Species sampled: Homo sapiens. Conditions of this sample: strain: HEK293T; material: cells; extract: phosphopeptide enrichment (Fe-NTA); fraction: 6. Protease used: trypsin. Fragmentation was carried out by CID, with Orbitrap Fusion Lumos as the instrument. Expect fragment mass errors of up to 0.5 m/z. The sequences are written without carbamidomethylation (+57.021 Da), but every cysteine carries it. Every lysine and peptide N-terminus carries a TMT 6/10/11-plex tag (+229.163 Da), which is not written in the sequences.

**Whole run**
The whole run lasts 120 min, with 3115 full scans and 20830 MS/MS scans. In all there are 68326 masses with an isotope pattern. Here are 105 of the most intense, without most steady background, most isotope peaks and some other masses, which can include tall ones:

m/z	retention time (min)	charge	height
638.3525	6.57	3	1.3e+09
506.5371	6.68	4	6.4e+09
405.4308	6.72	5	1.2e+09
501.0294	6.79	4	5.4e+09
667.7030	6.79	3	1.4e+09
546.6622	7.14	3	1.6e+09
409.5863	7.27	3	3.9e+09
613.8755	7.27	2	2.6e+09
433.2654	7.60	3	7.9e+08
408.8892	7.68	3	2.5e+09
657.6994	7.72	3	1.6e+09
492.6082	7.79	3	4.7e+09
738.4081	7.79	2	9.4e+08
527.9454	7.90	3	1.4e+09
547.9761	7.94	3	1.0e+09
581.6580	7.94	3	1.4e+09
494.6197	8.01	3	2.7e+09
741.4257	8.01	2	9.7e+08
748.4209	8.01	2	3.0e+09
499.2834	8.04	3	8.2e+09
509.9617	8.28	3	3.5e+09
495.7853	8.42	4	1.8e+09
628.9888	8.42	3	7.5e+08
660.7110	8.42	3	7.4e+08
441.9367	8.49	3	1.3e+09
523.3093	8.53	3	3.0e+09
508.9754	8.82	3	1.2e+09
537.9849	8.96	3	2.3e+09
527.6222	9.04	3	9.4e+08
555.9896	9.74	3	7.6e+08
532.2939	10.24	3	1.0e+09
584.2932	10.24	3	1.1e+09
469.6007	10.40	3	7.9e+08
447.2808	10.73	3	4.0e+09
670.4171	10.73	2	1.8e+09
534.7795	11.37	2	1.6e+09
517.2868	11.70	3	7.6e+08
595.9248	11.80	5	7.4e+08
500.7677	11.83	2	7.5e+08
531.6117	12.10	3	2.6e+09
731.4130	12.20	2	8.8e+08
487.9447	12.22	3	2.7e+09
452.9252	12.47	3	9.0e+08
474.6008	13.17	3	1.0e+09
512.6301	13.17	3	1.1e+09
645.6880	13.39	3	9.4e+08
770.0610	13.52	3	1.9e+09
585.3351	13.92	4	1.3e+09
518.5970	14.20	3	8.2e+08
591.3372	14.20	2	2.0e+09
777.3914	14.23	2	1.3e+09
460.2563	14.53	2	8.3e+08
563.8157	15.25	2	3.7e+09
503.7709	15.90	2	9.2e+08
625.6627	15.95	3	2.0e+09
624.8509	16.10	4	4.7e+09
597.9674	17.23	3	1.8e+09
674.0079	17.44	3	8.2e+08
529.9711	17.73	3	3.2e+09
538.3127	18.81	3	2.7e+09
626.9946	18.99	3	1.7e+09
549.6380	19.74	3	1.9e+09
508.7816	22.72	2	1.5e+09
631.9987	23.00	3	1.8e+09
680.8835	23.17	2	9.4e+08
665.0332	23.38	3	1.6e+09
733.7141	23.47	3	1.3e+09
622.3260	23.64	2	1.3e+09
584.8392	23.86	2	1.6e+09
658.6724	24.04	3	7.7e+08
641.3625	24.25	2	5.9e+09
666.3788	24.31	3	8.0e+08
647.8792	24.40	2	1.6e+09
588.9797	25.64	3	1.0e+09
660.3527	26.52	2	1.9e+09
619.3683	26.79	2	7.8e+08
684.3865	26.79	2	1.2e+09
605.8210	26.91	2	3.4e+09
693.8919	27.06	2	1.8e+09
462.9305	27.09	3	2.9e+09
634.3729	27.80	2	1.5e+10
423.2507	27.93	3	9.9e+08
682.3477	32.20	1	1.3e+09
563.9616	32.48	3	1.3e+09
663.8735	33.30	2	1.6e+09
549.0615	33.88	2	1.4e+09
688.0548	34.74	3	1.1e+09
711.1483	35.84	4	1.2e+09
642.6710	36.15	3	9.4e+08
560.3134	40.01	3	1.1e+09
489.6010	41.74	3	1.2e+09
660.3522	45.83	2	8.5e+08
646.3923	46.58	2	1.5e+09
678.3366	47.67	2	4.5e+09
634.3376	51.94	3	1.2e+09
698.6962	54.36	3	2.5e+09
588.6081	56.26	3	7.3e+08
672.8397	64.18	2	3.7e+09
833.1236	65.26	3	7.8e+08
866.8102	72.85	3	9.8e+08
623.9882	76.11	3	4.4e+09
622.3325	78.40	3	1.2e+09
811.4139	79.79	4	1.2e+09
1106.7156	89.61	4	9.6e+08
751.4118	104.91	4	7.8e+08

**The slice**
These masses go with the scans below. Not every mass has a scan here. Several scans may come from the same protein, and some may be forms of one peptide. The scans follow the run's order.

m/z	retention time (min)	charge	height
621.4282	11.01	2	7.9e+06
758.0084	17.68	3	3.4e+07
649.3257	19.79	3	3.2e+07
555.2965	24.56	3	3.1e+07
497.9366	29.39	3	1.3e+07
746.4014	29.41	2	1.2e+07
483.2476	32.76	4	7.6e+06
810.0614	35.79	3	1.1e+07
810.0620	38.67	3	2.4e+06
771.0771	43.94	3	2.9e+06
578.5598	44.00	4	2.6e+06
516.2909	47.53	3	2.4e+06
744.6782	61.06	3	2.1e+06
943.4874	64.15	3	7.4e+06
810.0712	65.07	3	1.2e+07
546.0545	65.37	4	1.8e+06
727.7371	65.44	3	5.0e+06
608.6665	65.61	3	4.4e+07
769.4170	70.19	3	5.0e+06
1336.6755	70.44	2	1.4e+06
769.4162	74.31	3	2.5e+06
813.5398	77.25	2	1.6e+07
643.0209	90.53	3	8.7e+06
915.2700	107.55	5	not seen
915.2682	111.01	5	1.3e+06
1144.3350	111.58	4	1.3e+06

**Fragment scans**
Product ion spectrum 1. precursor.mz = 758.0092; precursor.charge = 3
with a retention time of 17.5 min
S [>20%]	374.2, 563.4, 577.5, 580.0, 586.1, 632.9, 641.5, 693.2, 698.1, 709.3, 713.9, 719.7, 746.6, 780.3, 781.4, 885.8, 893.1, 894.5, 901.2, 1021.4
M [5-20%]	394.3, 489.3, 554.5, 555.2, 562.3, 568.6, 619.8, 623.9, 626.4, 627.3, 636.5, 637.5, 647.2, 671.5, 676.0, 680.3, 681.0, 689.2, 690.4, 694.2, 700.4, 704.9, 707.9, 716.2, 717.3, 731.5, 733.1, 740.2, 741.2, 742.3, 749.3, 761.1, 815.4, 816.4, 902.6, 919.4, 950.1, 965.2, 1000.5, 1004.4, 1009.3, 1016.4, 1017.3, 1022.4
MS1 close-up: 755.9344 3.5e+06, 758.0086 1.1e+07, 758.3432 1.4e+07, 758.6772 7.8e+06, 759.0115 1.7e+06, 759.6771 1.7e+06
Call: ESSNS(ph)VSNHQLSGFDQAR
Match probability: 0.35
Also possible: ES(ph)SNSVSNHQLSGFDQAR (confidence 0.30); ESSNSVS(ph)NHQLSGFDQAR (confidence 0.20); ESS(ph)NSVSNHQLSGFDQAR (confidence 0.10)
Peak labels for the leading candidate:
374.2	y3+
489.3	y4+
693.2	y6+
780.3	y7+
893.1	y8+
1021.4	y9+
580.0	y10++
680.3	y12++
647.2	b4+
626.4	b9++
690.4	b10++
746.6	b11++
950.1	b15++
716.2	b5-H3PO4+
815.4	b6-H3PO4+
1016.4	b8-H3PO4+
577.5	b9-H3PO4++
641.5	b10-H3PO4++
698.1	b11-H3PO4++
741.2	b12-H3PO4++
901.2	b15-H3PO4++
1000.5	b17-H3PO4++ or b7+
694.2	y6+ M+1
717.3	b5-H3PO4+ M+1
781.4	y7+ M+1
816.4	b6-H3PO4+ M+1
1017.3	b8-H3PO4+ M+1
1022.4	y9+ M+1

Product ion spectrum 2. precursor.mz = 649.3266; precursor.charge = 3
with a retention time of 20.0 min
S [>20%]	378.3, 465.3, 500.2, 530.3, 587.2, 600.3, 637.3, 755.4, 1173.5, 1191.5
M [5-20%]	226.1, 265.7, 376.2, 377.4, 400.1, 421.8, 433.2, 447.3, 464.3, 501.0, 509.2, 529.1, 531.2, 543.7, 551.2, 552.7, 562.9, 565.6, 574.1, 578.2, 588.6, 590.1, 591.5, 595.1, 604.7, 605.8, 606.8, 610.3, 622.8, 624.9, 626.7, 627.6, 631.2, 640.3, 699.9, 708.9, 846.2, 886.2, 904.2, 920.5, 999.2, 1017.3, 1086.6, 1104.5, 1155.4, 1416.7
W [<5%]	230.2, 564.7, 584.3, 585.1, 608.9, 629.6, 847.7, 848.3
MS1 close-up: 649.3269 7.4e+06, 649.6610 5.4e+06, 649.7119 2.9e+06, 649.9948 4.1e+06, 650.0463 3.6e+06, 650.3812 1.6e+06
Call: AM(ox)S(ph)TTSISSPQPGK
Match probability: 0.40
Also possible: AM(ox)STT(ph)SISSPQPGK (confidence 0.25); AM(ox)ST(ph)TSISSPQPGK (confidence 0.25); AM(ox)STTS(ph)ISSPQPGK (confidence 0.10)
Peak labels for the leading candidate:
376.2	y1+
433.2	y2+
530.3	y3+
265.7	y3++
755.4	y5+
378.3	y5++
421.8	y6++
465.3	y7++
565.6	y9++
904.2	b6+
1017.3	b7+
509.2	b7++
1104.5	b8+
552.7	b8++
1191.5	b9+
1416.7	b11+
708.9	b11++
640.3	y4-H2O+
886.2	b6-H2O+
500.2	b7-H2O++
1086.6	b8-H2O+
543.7	b8-H2O++
1173.5	b9-H2O+
699.9	b11-H2O++
587.2	a3+
531.2	y3+ M+1

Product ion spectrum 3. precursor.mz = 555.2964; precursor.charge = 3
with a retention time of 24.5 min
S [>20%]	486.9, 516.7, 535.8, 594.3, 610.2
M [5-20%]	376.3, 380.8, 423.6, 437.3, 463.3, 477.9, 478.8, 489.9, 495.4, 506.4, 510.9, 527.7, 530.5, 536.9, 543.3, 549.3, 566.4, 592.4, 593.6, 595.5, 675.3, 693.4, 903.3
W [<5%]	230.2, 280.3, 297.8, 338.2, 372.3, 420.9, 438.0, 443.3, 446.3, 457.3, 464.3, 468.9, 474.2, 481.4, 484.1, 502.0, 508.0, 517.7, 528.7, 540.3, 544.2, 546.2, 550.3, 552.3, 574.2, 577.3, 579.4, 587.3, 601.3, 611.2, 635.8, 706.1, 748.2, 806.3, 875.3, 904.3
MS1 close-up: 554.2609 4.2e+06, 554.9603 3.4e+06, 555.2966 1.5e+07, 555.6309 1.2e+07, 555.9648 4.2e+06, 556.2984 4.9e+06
Call: LNHPS(ph)LTESK
Match probability: 0.95
Peak labels:
376.3	y1+
463.3	y2+
592.4	y3+
693.4	y4+
535.8	y7++
457.3	b2+
594.3	b3+
297.8	b3++
601.3	b8++
446.3	y2-NH3+
577.3	b3-NH3+
380.8	b5-H3PO4++
437.3	b6-H3PO4++
552.3	b8-H3PO4++
566.4	a3+
549.3	p-H2O+++
464.3	y2+ M+1
593.6	y3+ M+1
595.5	b3+ M+1

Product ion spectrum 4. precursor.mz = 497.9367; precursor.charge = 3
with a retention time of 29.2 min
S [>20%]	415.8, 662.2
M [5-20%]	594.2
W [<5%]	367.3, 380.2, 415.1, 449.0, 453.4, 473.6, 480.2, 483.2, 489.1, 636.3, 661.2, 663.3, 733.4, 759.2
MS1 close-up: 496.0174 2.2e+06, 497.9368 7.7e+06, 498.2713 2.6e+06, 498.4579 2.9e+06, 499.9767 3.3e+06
Call: S(ph)PPAPPPYK
Match probability: 0.90
Peak labels:
636.3	y3+
733.4	y4+
367.3	y4++
415.8	y5++
662.2	b4+
759.2	b5+
661.2	b5-H3PO4+
663.3	b4+ M+1

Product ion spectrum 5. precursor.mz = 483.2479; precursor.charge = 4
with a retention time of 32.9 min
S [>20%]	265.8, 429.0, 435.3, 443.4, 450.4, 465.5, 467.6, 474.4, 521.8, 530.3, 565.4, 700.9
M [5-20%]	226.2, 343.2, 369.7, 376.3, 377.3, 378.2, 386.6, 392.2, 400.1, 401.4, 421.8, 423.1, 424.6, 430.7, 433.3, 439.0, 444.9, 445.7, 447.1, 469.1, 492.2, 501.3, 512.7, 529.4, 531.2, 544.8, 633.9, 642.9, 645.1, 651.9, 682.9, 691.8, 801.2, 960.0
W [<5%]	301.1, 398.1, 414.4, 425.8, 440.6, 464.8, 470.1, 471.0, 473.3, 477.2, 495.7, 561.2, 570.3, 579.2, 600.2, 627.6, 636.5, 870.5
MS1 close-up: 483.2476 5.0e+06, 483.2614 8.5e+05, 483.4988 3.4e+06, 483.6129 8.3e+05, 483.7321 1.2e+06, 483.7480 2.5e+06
Call: AMS(ph)TTSISSPQPGK
Match probability: 0.65
Also possible: AMST(ph)TSISSPQPGK (confidence 0.25); AMSTT(ph)SISSPQPGK (confidence 0.05)
Peak labels for the leading candidate:
376.3	y1+
433.3	y2+
530.3	y3+
265.8	y3++
378.2	y5++
421.8	y6++
465.5	y7++
521.8	y8++
565.4	y9++
301.1	b1+
801.2	b5+
401.4	b5++
544.8	b8++
492.2	b7-H2O++
651.9	b11-H3PO4++
691.8	b11-H2O++
501.3	b3-H3PO4+ or b7++
531.2	y3+ M+1

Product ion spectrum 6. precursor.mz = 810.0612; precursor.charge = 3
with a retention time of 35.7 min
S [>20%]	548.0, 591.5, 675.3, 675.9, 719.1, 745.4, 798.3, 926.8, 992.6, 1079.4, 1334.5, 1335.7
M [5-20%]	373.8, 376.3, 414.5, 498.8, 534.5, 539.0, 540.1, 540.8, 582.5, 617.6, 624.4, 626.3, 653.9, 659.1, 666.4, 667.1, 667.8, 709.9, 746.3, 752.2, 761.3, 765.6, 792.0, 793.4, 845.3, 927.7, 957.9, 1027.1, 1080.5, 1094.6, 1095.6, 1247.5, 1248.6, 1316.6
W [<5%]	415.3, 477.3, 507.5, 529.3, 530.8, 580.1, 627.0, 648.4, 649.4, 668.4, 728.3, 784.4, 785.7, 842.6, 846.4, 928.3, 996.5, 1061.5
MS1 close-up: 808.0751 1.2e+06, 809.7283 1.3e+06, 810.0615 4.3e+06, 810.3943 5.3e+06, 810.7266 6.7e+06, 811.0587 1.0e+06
Call: SPDASSAFSPASPAT(ph)PNGTK
Match probability: 0.98
Peak labels:
376.3	y1+
477.3	y2+
534.5	y3+
648.4	y4+
745.4	y5+
1094.6	y8+
548.0	y8++
591.5	y9++
675.3	y11++
719.1	y12++
529.3	b3+
845.3	b7+
992.6	b8+
1079.4	b9+
1247.5	b11+
624.4	b11++
1334.5	b12+
667.8	b12++
752.2	b14++
1027.1	b19++
728.3	y5-NH3+
996.5	y8-H3PO4+
498.8	y8-H3PO4++
626.3	y11-H3PO4++
666.4	y11-H2O++
1061.5	b9-H2O+
1316.6	b12-H2O+
659.1	b12-H2O++
793.4	b15-H3PO4++
846.4	b7+ M+1
1080.5	b9+ M+1
1095.6	y8+ M+1
1248.6	b11+ M+1
1335.7	b12+ M+1

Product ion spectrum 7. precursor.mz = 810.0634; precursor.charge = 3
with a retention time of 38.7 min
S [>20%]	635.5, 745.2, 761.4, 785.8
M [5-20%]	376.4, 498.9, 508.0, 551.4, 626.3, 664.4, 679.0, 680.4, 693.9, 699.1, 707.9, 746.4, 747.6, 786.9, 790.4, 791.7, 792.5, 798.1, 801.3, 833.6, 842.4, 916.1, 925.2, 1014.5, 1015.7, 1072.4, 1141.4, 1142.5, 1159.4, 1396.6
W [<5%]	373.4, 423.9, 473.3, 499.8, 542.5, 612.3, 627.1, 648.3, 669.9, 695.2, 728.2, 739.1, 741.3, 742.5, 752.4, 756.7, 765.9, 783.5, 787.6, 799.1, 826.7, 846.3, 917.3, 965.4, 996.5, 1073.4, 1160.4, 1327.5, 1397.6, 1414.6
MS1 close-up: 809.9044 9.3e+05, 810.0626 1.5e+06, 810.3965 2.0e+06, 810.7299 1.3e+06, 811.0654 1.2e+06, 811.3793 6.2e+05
Call: S(ph)PDASSAFSPASPATPNGTK
Match probability: 0.60
Also possible: SPDAS(ph)SAFSPASPATPNGTK (confidence 0.20); SPDASS(ph)AFSPASPATPNGTK (confidence 0.15)
Peak labels for the leading candidate:
648.3	y4+
745.2	y5+
846.3	y6+
1014.5	y8+
508.0	y8++
551.4	y9++
635.5	y11++
679.0	y12++
752.4	y13++
925.2	b7+
1072.4	b8+
1159.4	b9+
1327.5	b11+
664.4	b11++
1414.6	b12+
707.9	b12++
791.7	b14++
996.5	y8-H2O+
1141.4	b9-H2O+
842.4	b15++ or b16-H3PO4++
746.4	y5+ M+1
1073.4	b8+ M+1
1142.5	b9-H2O+ M+1
1160.4	b9+ M+1

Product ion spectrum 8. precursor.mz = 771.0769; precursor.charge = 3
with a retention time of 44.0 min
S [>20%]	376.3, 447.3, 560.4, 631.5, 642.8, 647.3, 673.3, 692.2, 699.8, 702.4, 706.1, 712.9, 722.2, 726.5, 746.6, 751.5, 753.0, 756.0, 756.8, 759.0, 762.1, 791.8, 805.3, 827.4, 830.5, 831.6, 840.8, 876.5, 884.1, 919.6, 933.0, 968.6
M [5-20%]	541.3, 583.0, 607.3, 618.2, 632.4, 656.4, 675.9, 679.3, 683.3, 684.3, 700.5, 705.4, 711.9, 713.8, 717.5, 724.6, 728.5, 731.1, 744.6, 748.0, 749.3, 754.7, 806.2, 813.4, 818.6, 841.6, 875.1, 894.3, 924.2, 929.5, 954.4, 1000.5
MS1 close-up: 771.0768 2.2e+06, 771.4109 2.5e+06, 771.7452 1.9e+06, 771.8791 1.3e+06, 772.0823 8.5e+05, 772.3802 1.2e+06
Call: YRS(ph)DIHTEAVQAALAK
Match probability: 0.90
Also possible: YRSDIHT(ph)EAVQAALAK (confidence 0.05)
Peak labels for the leading candidate:
376.3	y1+
447.3	y2+
560.4	y3+
631.5	y4+
702.4	y5+
830.5	y6+
929.5	y7+
684.3	y11++
541.3	b6++
656.4	b8++
805.3	b11++
840.8	b12++
876.5	b13++
933.0	b14++
968.6	b15++
813.4	b4-H2O+
642.8	b9-H3PO4++
791.8	b12-H3PO4++
827.4	b13-H3PO4++
884.1	b14-H3PO4++
919.6	b15-H3PO4++
692.2	b9++ or b10-H3PO4++
632.4	y4+ M+1

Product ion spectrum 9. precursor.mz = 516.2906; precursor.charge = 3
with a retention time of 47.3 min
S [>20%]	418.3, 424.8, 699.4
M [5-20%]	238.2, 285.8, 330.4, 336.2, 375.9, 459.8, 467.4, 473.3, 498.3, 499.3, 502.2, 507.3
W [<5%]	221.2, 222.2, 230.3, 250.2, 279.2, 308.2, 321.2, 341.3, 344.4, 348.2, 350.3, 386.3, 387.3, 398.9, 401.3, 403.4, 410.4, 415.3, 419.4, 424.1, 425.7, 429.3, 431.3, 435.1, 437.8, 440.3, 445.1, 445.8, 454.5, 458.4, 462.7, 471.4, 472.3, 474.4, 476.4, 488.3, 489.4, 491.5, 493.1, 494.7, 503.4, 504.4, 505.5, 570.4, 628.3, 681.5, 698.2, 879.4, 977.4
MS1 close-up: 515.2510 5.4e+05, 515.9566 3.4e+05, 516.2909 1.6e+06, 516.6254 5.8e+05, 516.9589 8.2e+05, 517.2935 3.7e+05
Call: LADVAPT(ph)PPK
Match probability: 0.90
Peak labels:
473.3	y2+
570.4	y3+
285.8	y3++
424.8	y5++
628.3	b4+
699.4	b5+
375.9	y5-H3PO4++
681.5	b5-H2O+
341.3	b5-H2O++
386.3	a2+
474.4	y2+ M+1

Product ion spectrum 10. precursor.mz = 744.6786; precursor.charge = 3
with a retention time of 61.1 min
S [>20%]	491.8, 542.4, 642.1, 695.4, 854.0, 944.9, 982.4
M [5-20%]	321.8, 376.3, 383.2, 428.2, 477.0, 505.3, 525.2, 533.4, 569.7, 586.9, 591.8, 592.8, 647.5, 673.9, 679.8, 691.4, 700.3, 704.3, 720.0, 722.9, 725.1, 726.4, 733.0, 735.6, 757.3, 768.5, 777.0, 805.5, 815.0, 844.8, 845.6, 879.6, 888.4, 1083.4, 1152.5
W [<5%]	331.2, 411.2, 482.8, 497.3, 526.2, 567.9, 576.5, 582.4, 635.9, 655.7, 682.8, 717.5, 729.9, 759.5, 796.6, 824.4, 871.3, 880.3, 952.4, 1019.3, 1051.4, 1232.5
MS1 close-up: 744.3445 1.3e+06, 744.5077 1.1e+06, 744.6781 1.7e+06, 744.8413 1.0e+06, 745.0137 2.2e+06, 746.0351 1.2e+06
Call: no peptide assigned

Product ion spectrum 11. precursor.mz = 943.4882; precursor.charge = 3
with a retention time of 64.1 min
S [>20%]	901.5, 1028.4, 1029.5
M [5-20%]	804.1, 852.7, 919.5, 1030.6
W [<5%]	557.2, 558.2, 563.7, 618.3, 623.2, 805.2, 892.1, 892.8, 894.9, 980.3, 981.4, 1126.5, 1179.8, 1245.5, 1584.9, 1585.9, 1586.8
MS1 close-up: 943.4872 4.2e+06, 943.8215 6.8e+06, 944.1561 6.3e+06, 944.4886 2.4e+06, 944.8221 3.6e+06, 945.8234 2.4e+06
Call: ELPPPPPAPPPPPAPS(ph)PPPAPATSSR
Match probability: 0.55
Peak labels:
618.3	y6+
623.2	y12++
804.1	y16++
852.7	y17++
1028.4	b8+
563.7	b9++
1584.9	b14+

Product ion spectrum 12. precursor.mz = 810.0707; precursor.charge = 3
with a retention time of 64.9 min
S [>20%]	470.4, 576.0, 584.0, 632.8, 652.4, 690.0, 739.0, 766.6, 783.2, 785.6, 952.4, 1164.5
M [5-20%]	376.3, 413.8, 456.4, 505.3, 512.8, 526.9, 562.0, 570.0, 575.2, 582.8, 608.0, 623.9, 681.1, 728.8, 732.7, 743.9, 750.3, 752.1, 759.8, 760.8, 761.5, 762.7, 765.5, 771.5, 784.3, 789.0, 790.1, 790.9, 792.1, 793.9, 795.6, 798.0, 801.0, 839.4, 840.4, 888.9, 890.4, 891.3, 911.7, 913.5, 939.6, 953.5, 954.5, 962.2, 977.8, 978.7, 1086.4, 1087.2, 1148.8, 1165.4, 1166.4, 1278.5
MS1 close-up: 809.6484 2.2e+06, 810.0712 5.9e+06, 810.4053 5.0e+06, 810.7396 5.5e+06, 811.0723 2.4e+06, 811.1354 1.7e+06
Call: ENRQS(ph)IINPDWNFEK
Match probability: 0.99
Peak labels:
376.3	y1+
505.3	y2+
652.4	y3+
766.6	y4+
952.4	y5+
1164.5	y7+
582.8	y7++
1278.5	y8+
576.0	b7++
632.8	b8++
739.0	b10++
888.9	b12++
413.8	b5-H3PO4++
939.6	b6-H3PO4+
470.4	b6-H3PO4++
526.9	b7-H3PO4++
584.0	b8-H3PO4++
623.9	b8-H2O++
690.0	b10-H3PO4++
783.2	b11-H3PO4++
913.5	b13-H3PO4++
977.8	b14-H3PO4++
953.5	y5+ M+1
1165.4	y7+ M+1

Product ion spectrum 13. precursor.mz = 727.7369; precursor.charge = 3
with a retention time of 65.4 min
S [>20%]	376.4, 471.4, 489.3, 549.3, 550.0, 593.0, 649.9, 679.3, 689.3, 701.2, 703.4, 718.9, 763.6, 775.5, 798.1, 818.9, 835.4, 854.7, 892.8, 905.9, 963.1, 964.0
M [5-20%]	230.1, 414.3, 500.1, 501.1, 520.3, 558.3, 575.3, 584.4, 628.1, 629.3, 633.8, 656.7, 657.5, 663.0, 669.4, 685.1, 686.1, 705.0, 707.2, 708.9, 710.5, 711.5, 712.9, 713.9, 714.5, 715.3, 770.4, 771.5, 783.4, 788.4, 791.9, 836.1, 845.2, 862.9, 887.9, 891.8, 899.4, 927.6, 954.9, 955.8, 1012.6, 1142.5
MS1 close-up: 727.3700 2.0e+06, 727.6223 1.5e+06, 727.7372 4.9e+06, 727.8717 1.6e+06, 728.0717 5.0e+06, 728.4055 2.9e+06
Call: ALSGVLEQDRVQS(ph)LK
Match probability: 0.99
Peak labels:
376.4	y1+
489.3	y2+
520.3	y6++
414.3	b2+
770.4	b6+
899.4	b7+
1142.5	b9+
649.9	b10++
593.0	y8-H3PO4++
798.1	b13-H3PO4++
854.7	b14-H3PO4++
558.3	b4+ or y3-H3PO4+
657.5	b5+ or y9-H3PO4++
763.6	b12++ or y11-H3PO4++
771.5	b6+ M+1

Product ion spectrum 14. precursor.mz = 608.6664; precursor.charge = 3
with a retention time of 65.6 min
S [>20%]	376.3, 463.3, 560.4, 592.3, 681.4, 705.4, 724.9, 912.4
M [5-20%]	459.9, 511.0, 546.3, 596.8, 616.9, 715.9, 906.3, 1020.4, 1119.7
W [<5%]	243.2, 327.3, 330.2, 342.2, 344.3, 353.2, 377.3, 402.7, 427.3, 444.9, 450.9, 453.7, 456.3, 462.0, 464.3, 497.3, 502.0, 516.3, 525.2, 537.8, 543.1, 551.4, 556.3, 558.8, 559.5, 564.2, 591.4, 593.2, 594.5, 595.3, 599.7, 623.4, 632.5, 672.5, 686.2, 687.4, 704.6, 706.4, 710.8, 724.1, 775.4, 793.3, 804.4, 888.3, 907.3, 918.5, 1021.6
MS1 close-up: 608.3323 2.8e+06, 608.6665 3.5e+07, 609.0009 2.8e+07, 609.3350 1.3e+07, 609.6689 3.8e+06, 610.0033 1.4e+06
Call: PST(ph)PTINVLESK
Match probability: 0.60
Also possible: PS(ph)TPTINVLESK (confidence 0.40)
Peak labels for the leading candidate:
376.3	y1+
463.3	y2+
592.3	y3+
705.4	y4+
353.2	y4++
459.9	y6++
793.3	b5+
906.3	b6+
1020.4	b7+
511.0	b7++
1119.7	b8+
560.4	b8++
616.9	b9++
681.4	b10++
724.9	b11++
687.4	y4-H2O+
497.3	b3-H3PO4+
775.4	b5-H2O+
888.3	b6-H2O+
462.0	b7-H3PO4++
551.4	b8-H2O++
672.5	b10-H2O++
715.9	b11-H2O++
377.3	y1+ M+1
464.3	y2+ M+1
593.2	y3+ M+1
706.4	y4+ M+1
907.3	b6+ M+1

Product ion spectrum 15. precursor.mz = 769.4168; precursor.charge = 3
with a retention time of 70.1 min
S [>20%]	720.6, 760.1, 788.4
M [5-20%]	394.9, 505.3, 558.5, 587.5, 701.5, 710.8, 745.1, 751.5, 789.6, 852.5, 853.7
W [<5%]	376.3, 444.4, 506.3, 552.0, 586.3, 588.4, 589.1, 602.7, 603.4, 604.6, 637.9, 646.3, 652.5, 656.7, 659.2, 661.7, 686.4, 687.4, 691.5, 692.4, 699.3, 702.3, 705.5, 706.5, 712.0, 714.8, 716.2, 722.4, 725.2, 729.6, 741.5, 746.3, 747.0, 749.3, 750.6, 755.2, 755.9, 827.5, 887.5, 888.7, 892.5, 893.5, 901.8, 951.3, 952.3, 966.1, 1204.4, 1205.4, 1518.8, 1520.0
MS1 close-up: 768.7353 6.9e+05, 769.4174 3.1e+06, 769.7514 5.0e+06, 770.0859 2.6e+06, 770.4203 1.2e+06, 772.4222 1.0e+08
Call: NEIIQS(ph)PISQVPSVEK
Match probability: 0.98
Peak labels:
376.3	y1+
505.3	y2+
788.4	y5+
394.9	y5++
887.5	y6+
444.4	y6++
552.0	y8++
699.3	b4+
827.5	b5+
1204.4	b8+
602.7	b8++
1518.8	b11+
760.1	b11++
587.5	y3-NH3+
661.7	b10-H3PO4++
701.5	b10-H2O++
892.5	b14-H2O++
558.5	a3+
710.8	b11-H3PO4++ or b10++
506.3	y2+ M+1
588.4	y3-NH3+ M+1
1205.4	b8+ M+1
1520.0	b11+ M+1

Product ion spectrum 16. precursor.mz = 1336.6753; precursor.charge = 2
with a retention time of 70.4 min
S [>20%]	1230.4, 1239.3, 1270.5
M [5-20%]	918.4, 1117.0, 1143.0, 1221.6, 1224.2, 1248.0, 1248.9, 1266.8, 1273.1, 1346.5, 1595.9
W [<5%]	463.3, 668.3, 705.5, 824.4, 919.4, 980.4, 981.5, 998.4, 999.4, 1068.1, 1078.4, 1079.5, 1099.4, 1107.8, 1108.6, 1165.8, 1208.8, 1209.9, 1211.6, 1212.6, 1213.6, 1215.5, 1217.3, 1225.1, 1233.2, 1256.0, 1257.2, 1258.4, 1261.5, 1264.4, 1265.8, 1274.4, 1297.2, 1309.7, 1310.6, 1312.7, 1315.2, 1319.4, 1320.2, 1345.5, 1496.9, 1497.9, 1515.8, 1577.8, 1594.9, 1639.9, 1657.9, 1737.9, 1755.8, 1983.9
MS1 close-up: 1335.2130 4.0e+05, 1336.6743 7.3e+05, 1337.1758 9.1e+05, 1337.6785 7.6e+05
Call: LPNNS(ph)SRPSTPT(ph)INVLESK
Match probability: 0.50
Also possible: LPNNSS(ph)RPSTPT(ph)INVLESK (confidence 0.30)
Peak labels for the leading candidate:
463.3	y2+
918.4	y6+
1212.6	y8+
1594.9	y12+
1165.8	y18++
1078.4	b7+
1211.6	y9-H3PO4+
1312.7	y10-H3PO4+
1496.9	y12-H3PO4+
1068.1	y17-H3PO4++
824.4	b6-H3PO4+
1265.8	b10-H3PO4+
1345.5	b10-H2O+
1346.5	b10-NH3+
919.4	y6+ M+1
1079.5	b7+ M+1
1213.6	y8+ M+1

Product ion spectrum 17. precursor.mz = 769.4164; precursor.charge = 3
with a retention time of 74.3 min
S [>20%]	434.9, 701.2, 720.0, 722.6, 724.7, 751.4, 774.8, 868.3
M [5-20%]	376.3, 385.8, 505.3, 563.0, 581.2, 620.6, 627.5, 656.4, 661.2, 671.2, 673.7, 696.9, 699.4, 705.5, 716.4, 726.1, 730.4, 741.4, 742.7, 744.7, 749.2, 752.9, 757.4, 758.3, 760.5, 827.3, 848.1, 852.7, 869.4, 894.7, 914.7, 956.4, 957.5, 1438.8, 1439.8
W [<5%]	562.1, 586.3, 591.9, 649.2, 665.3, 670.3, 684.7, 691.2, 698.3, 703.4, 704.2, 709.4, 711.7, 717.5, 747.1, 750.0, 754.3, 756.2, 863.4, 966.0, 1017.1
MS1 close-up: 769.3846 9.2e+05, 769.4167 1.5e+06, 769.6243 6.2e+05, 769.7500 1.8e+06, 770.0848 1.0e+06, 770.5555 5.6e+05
Same precursor as scan 15, but 4 min later. A modification may sit on another residue here, which would move the fragments between the two sites. The peaks in common include that scan's b4+, b5+, y1+ and y2+.
Call: NEIIQSPISQVPS(ph)VEK
Match probability: 0.99
Peak labels:
376.3	y1+
505.3	y2+
868.3	y5+
434.9	y5++
591.9	y8++
696.9	y10++
699.4	b4+
827.3	b5+
563.0	b8++
670.3	b10++
1438.8	b11+
720.0	b11++
966.0	b15++
754.3	y4-NH3+
385.8	y5-H3PO4++
661.2	b10-H2O++
1439.8	b11+ M+1

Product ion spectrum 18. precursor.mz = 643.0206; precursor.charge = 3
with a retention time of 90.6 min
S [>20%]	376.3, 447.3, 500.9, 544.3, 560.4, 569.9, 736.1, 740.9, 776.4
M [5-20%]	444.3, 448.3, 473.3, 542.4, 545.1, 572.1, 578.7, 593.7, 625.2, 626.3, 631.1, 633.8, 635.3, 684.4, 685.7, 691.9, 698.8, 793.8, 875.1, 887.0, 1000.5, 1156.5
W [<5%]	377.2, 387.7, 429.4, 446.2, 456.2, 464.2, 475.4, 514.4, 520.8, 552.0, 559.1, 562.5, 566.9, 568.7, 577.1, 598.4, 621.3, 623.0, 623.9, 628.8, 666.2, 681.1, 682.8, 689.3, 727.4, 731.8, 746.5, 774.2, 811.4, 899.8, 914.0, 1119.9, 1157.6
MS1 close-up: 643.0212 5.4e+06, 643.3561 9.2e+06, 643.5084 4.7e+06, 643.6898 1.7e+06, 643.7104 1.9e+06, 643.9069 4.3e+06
Call: TDEQALLSS(ph)ILAK
Match probability: 0.80
Also possible: TDEQALLS(ph)SILAK (confidence 0.15)
Peak labels for the leading candidate:
376.3	y1+
447.3	y2+
560.4	y3+
520.8	y7++
446.2	b2+
444.3	b6++
1000.5	b7+
500.9	b7++
544.3	b8++
684.4	b10++
740.9	b11++
776.4	b12++
578.7	b9-H3PO4++
635.3	b10-H3PO4++
377.2	y1+ M+1
448.3	y2+ M+1

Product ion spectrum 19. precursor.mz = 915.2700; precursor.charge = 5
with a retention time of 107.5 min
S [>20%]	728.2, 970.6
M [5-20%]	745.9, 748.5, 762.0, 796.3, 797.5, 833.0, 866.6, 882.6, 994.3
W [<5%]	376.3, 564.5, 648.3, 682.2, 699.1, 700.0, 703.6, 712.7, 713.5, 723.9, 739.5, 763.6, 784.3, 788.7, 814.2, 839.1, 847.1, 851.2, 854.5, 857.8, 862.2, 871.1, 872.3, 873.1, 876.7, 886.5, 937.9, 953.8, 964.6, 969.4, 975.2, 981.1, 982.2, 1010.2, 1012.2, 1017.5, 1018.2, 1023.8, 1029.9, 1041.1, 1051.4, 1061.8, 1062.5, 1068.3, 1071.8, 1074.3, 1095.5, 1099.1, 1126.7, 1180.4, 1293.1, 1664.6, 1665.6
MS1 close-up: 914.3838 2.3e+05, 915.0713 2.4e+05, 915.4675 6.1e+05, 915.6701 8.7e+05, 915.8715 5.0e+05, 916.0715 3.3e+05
Call: LLEDS(ph)DS(ph)EDEAAPSPLQPALRPNPTAILDEAPKPK
Match probability: 0.85
Peak labels:
376.3	y1+
796.3	y18+++
839.1	y19+++
876.7	y20+++
937.9	y22+++
970.6	y23+++
994.3	y24+++
797.5	b11++
1664.6	b12+
648.3	b9-H3PO4++
748.5	b11-H3PO4++
833.0	b12++ or y19-H2O+++
1665.6	b12+ M+1

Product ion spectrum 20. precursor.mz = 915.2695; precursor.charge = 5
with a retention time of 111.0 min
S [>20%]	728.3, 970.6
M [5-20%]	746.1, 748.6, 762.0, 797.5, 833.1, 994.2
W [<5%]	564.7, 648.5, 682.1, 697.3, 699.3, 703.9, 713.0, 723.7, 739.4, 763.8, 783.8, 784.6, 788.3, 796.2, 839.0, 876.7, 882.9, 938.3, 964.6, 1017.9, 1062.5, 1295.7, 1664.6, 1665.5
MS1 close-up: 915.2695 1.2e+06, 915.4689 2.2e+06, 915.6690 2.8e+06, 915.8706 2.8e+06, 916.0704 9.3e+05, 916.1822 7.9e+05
Same precursor as scan 19, but 3 min later. Shared peaks include that scan's b11++, b12+, y18+++, y22+++, y23+++ and y24+++.
Call: LLEDS(ph)DS(ph)EDEAAPSPLQPALRPNPTAILDEAPKPK
Match probability: 0.70
Also possible: LLEDS(ph)DSEDEAAPS(ph)PLQPALRPNPTAILDEAPKPK (confidence 0.05); LLEDSDS(ph)EDEAAPS(ph)PLQPALRPNPTAILDEAPKPK (confidence 0.05)
Peak labels for the leading candidate:
796.2	y18+++
938.3	y22+++
970.6	y23+++
994.2	y24+++
1017.9	y25+++
797.5	b11++
1664.6	b12+
1295.7	b9-H3PO4+
648.5	b9-H3PO4++
713.0	b10-H3PO4++
748.6	b11-H3PO4++
833.1	y19-H2O+++ or b12++
1665.5	b12+ M+1

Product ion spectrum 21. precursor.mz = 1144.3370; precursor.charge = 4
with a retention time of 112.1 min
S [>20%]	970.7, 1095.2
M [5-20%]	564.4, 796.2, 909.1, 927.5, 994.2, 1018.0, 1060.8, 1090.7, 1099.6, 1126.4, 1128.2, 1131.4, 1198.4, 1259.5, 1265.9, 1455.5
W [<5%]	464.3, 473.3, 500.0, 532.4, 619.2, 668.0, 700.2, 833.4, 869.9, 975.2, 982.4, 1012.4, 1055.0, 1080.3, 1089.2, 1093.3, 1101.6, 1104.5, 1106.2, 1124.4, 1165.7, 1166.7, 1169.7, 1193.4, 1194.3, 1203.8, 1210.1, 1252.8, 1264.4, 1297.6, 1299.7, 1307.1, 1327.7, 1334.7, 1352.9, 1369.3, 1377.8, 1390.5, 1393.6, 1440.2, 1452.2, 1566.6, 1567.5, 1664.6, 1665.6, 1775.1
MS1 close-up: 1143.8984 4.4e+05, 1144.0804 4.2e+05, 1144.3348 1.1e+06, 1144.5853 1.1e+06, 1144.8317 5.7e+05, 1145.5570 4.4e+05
Call: LLEDS(ph)DS(ph)EDEAAPSPLQPALRPNPTAILDEAPKPK with an M+2 precursor
Match probability: 0.60
Also possible: LLEDS(ph)DSEDEAAPS(ph)PLQPALRPNPTAILDEAPKPK with an M+2 precursor (confidence 0.15)
Peak labels for the leading candidate:
473.3	y2+
927.5	y4+
464.3	y4++
500.0	y5++
564.4	y6++
975.2	y14++
796.2	y18+++
909.1	y21+++
970.7	y23+++
994.2	y24+++
1018.0	y25+++
1060.8	y26+++
982.4	b6+
1393.6	b9+
1664.6	b12+
1131.4	b7-H2O+
1566.6	b12-H3PO4+
1369.3	b23-H3PO4++
1567.5	b12-H3PO4+ M+1
1665.6	b12+ M+1

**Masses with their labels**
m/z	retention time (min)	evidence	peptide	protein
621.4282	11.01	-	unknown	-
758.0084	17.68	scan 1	ESSNS(ph)VSNHQLSGFDQAR (site uncertain)	HBS1L
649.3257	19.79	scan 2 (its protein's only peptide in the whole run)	AM(ox)S(ph)TTSISSPQPGK (site uncertain)	DBNL (rests on one peptide)
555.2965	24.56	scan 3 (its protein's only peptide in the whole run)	LNHPS(ph)LTESK	ITGB3BP (rests on one peptide)
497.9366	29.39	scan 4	S(ph)PPAPPPYK	KMT2B
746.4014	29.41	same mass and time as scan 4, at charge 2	S(ph)PPAPPPYK	KMT2B
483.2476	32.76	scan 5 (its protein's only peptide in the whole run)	AMS(ph)TTSISSPQPGK (site uncertain)	DBNL (rests on one peptide)
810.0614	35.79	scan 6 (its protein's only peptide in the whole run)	SPDASSAFSPASPAT(ph)PNGTK	GLE1 (rests on one peptide)
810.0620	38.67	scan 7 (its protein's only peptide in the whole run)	S(ph)PDASSAFSPASPATPNGTK (site uncertain)	GLE1 (rests on one peptide)
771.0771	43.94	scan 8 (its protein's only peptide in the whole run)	YRS(ph)DIHTEAVQAALAK (site uncertain)	DIP2B (rests on one peptide)
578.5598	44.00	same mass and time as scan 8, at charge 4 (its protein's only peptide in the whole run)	YRS(ph)DIHTEAVQAALAK (site uncertain)	DIP2B (rests on one peptide)
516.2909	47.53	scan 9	LADVAPT(ph)PPK	KMT2B
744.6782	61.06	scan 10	unknown	-
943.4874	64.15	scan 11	ELPPPPPAPPPPPAPS(ph)PPPAPATSSR (uncertain)	KMT2B, if the peptide is right
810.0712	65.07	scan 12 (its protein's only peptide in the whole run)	ENRQS(ph)IINPDWNFEK	NSF (rests on one peptide)
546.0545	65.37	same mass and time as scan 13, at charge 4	ALSGVLEQDRVQS(ph)LK	HBS1L
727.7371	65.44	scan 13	ALSGVLEQDRVQS(ph)LK	HBS1L
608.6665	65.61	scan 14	PST(ph)PTINVLESK (site uncertain)	EZH2
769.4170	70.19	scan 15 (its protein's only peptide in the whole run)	NEIIQS(ph)PISQVPSVEK	ZFYVE16 (rests on one peptide)
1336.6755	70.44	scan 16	LPNNS(ph)SRPSTPT(ph)INVLESK (only a guess)	EZH2, if the peptide is right
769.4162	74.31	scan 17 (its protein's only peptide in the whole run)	NEIIQSPISQVPS(ph)VEK	ZFYVE16 (rests on one peptide)
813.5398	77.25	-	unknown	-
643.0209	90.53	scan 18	TDEQALLSS(ph)ILAK (site uncertain)	LAMTOR1
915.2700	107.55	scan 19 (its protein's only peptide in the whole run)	LLEDS(ph)DS(ph)EDEAAPSPLQPALRPNPTAILDEAPKPK	YJU2 (rests on one peptide)
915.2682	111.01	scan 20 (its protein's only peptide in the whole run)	LLEDS(ph)DS(ph)EDEAAPSPLQPALRPNPTAILDEAPKPK (site uncertain)	YJU2 (rests on one peptide)
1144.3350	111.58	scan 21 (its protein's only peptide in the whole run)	LLEDS(ph)DS(ph)EDEAAPSPLQPALRPNPTAILDEAPKPK with an M+2 precursor (uncertain)	YJU2, if the peptide is right (rests on one peptide)

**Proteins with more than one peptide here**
- Scans 1 and 13: 2 peptides of HBS1-like protein (HBS1L, Q9Y450). These scans cover residues 63-80 and 115-129 of its 684 residues.
- Scans 4 and 9: 2 peptides of Histone-lysine N-methyltransferase 2B (KMT2B, Q9UMN6). These scans cover residues 166-175 and 2288-2296 of its 2715 residues. Scan 11 may belong here too.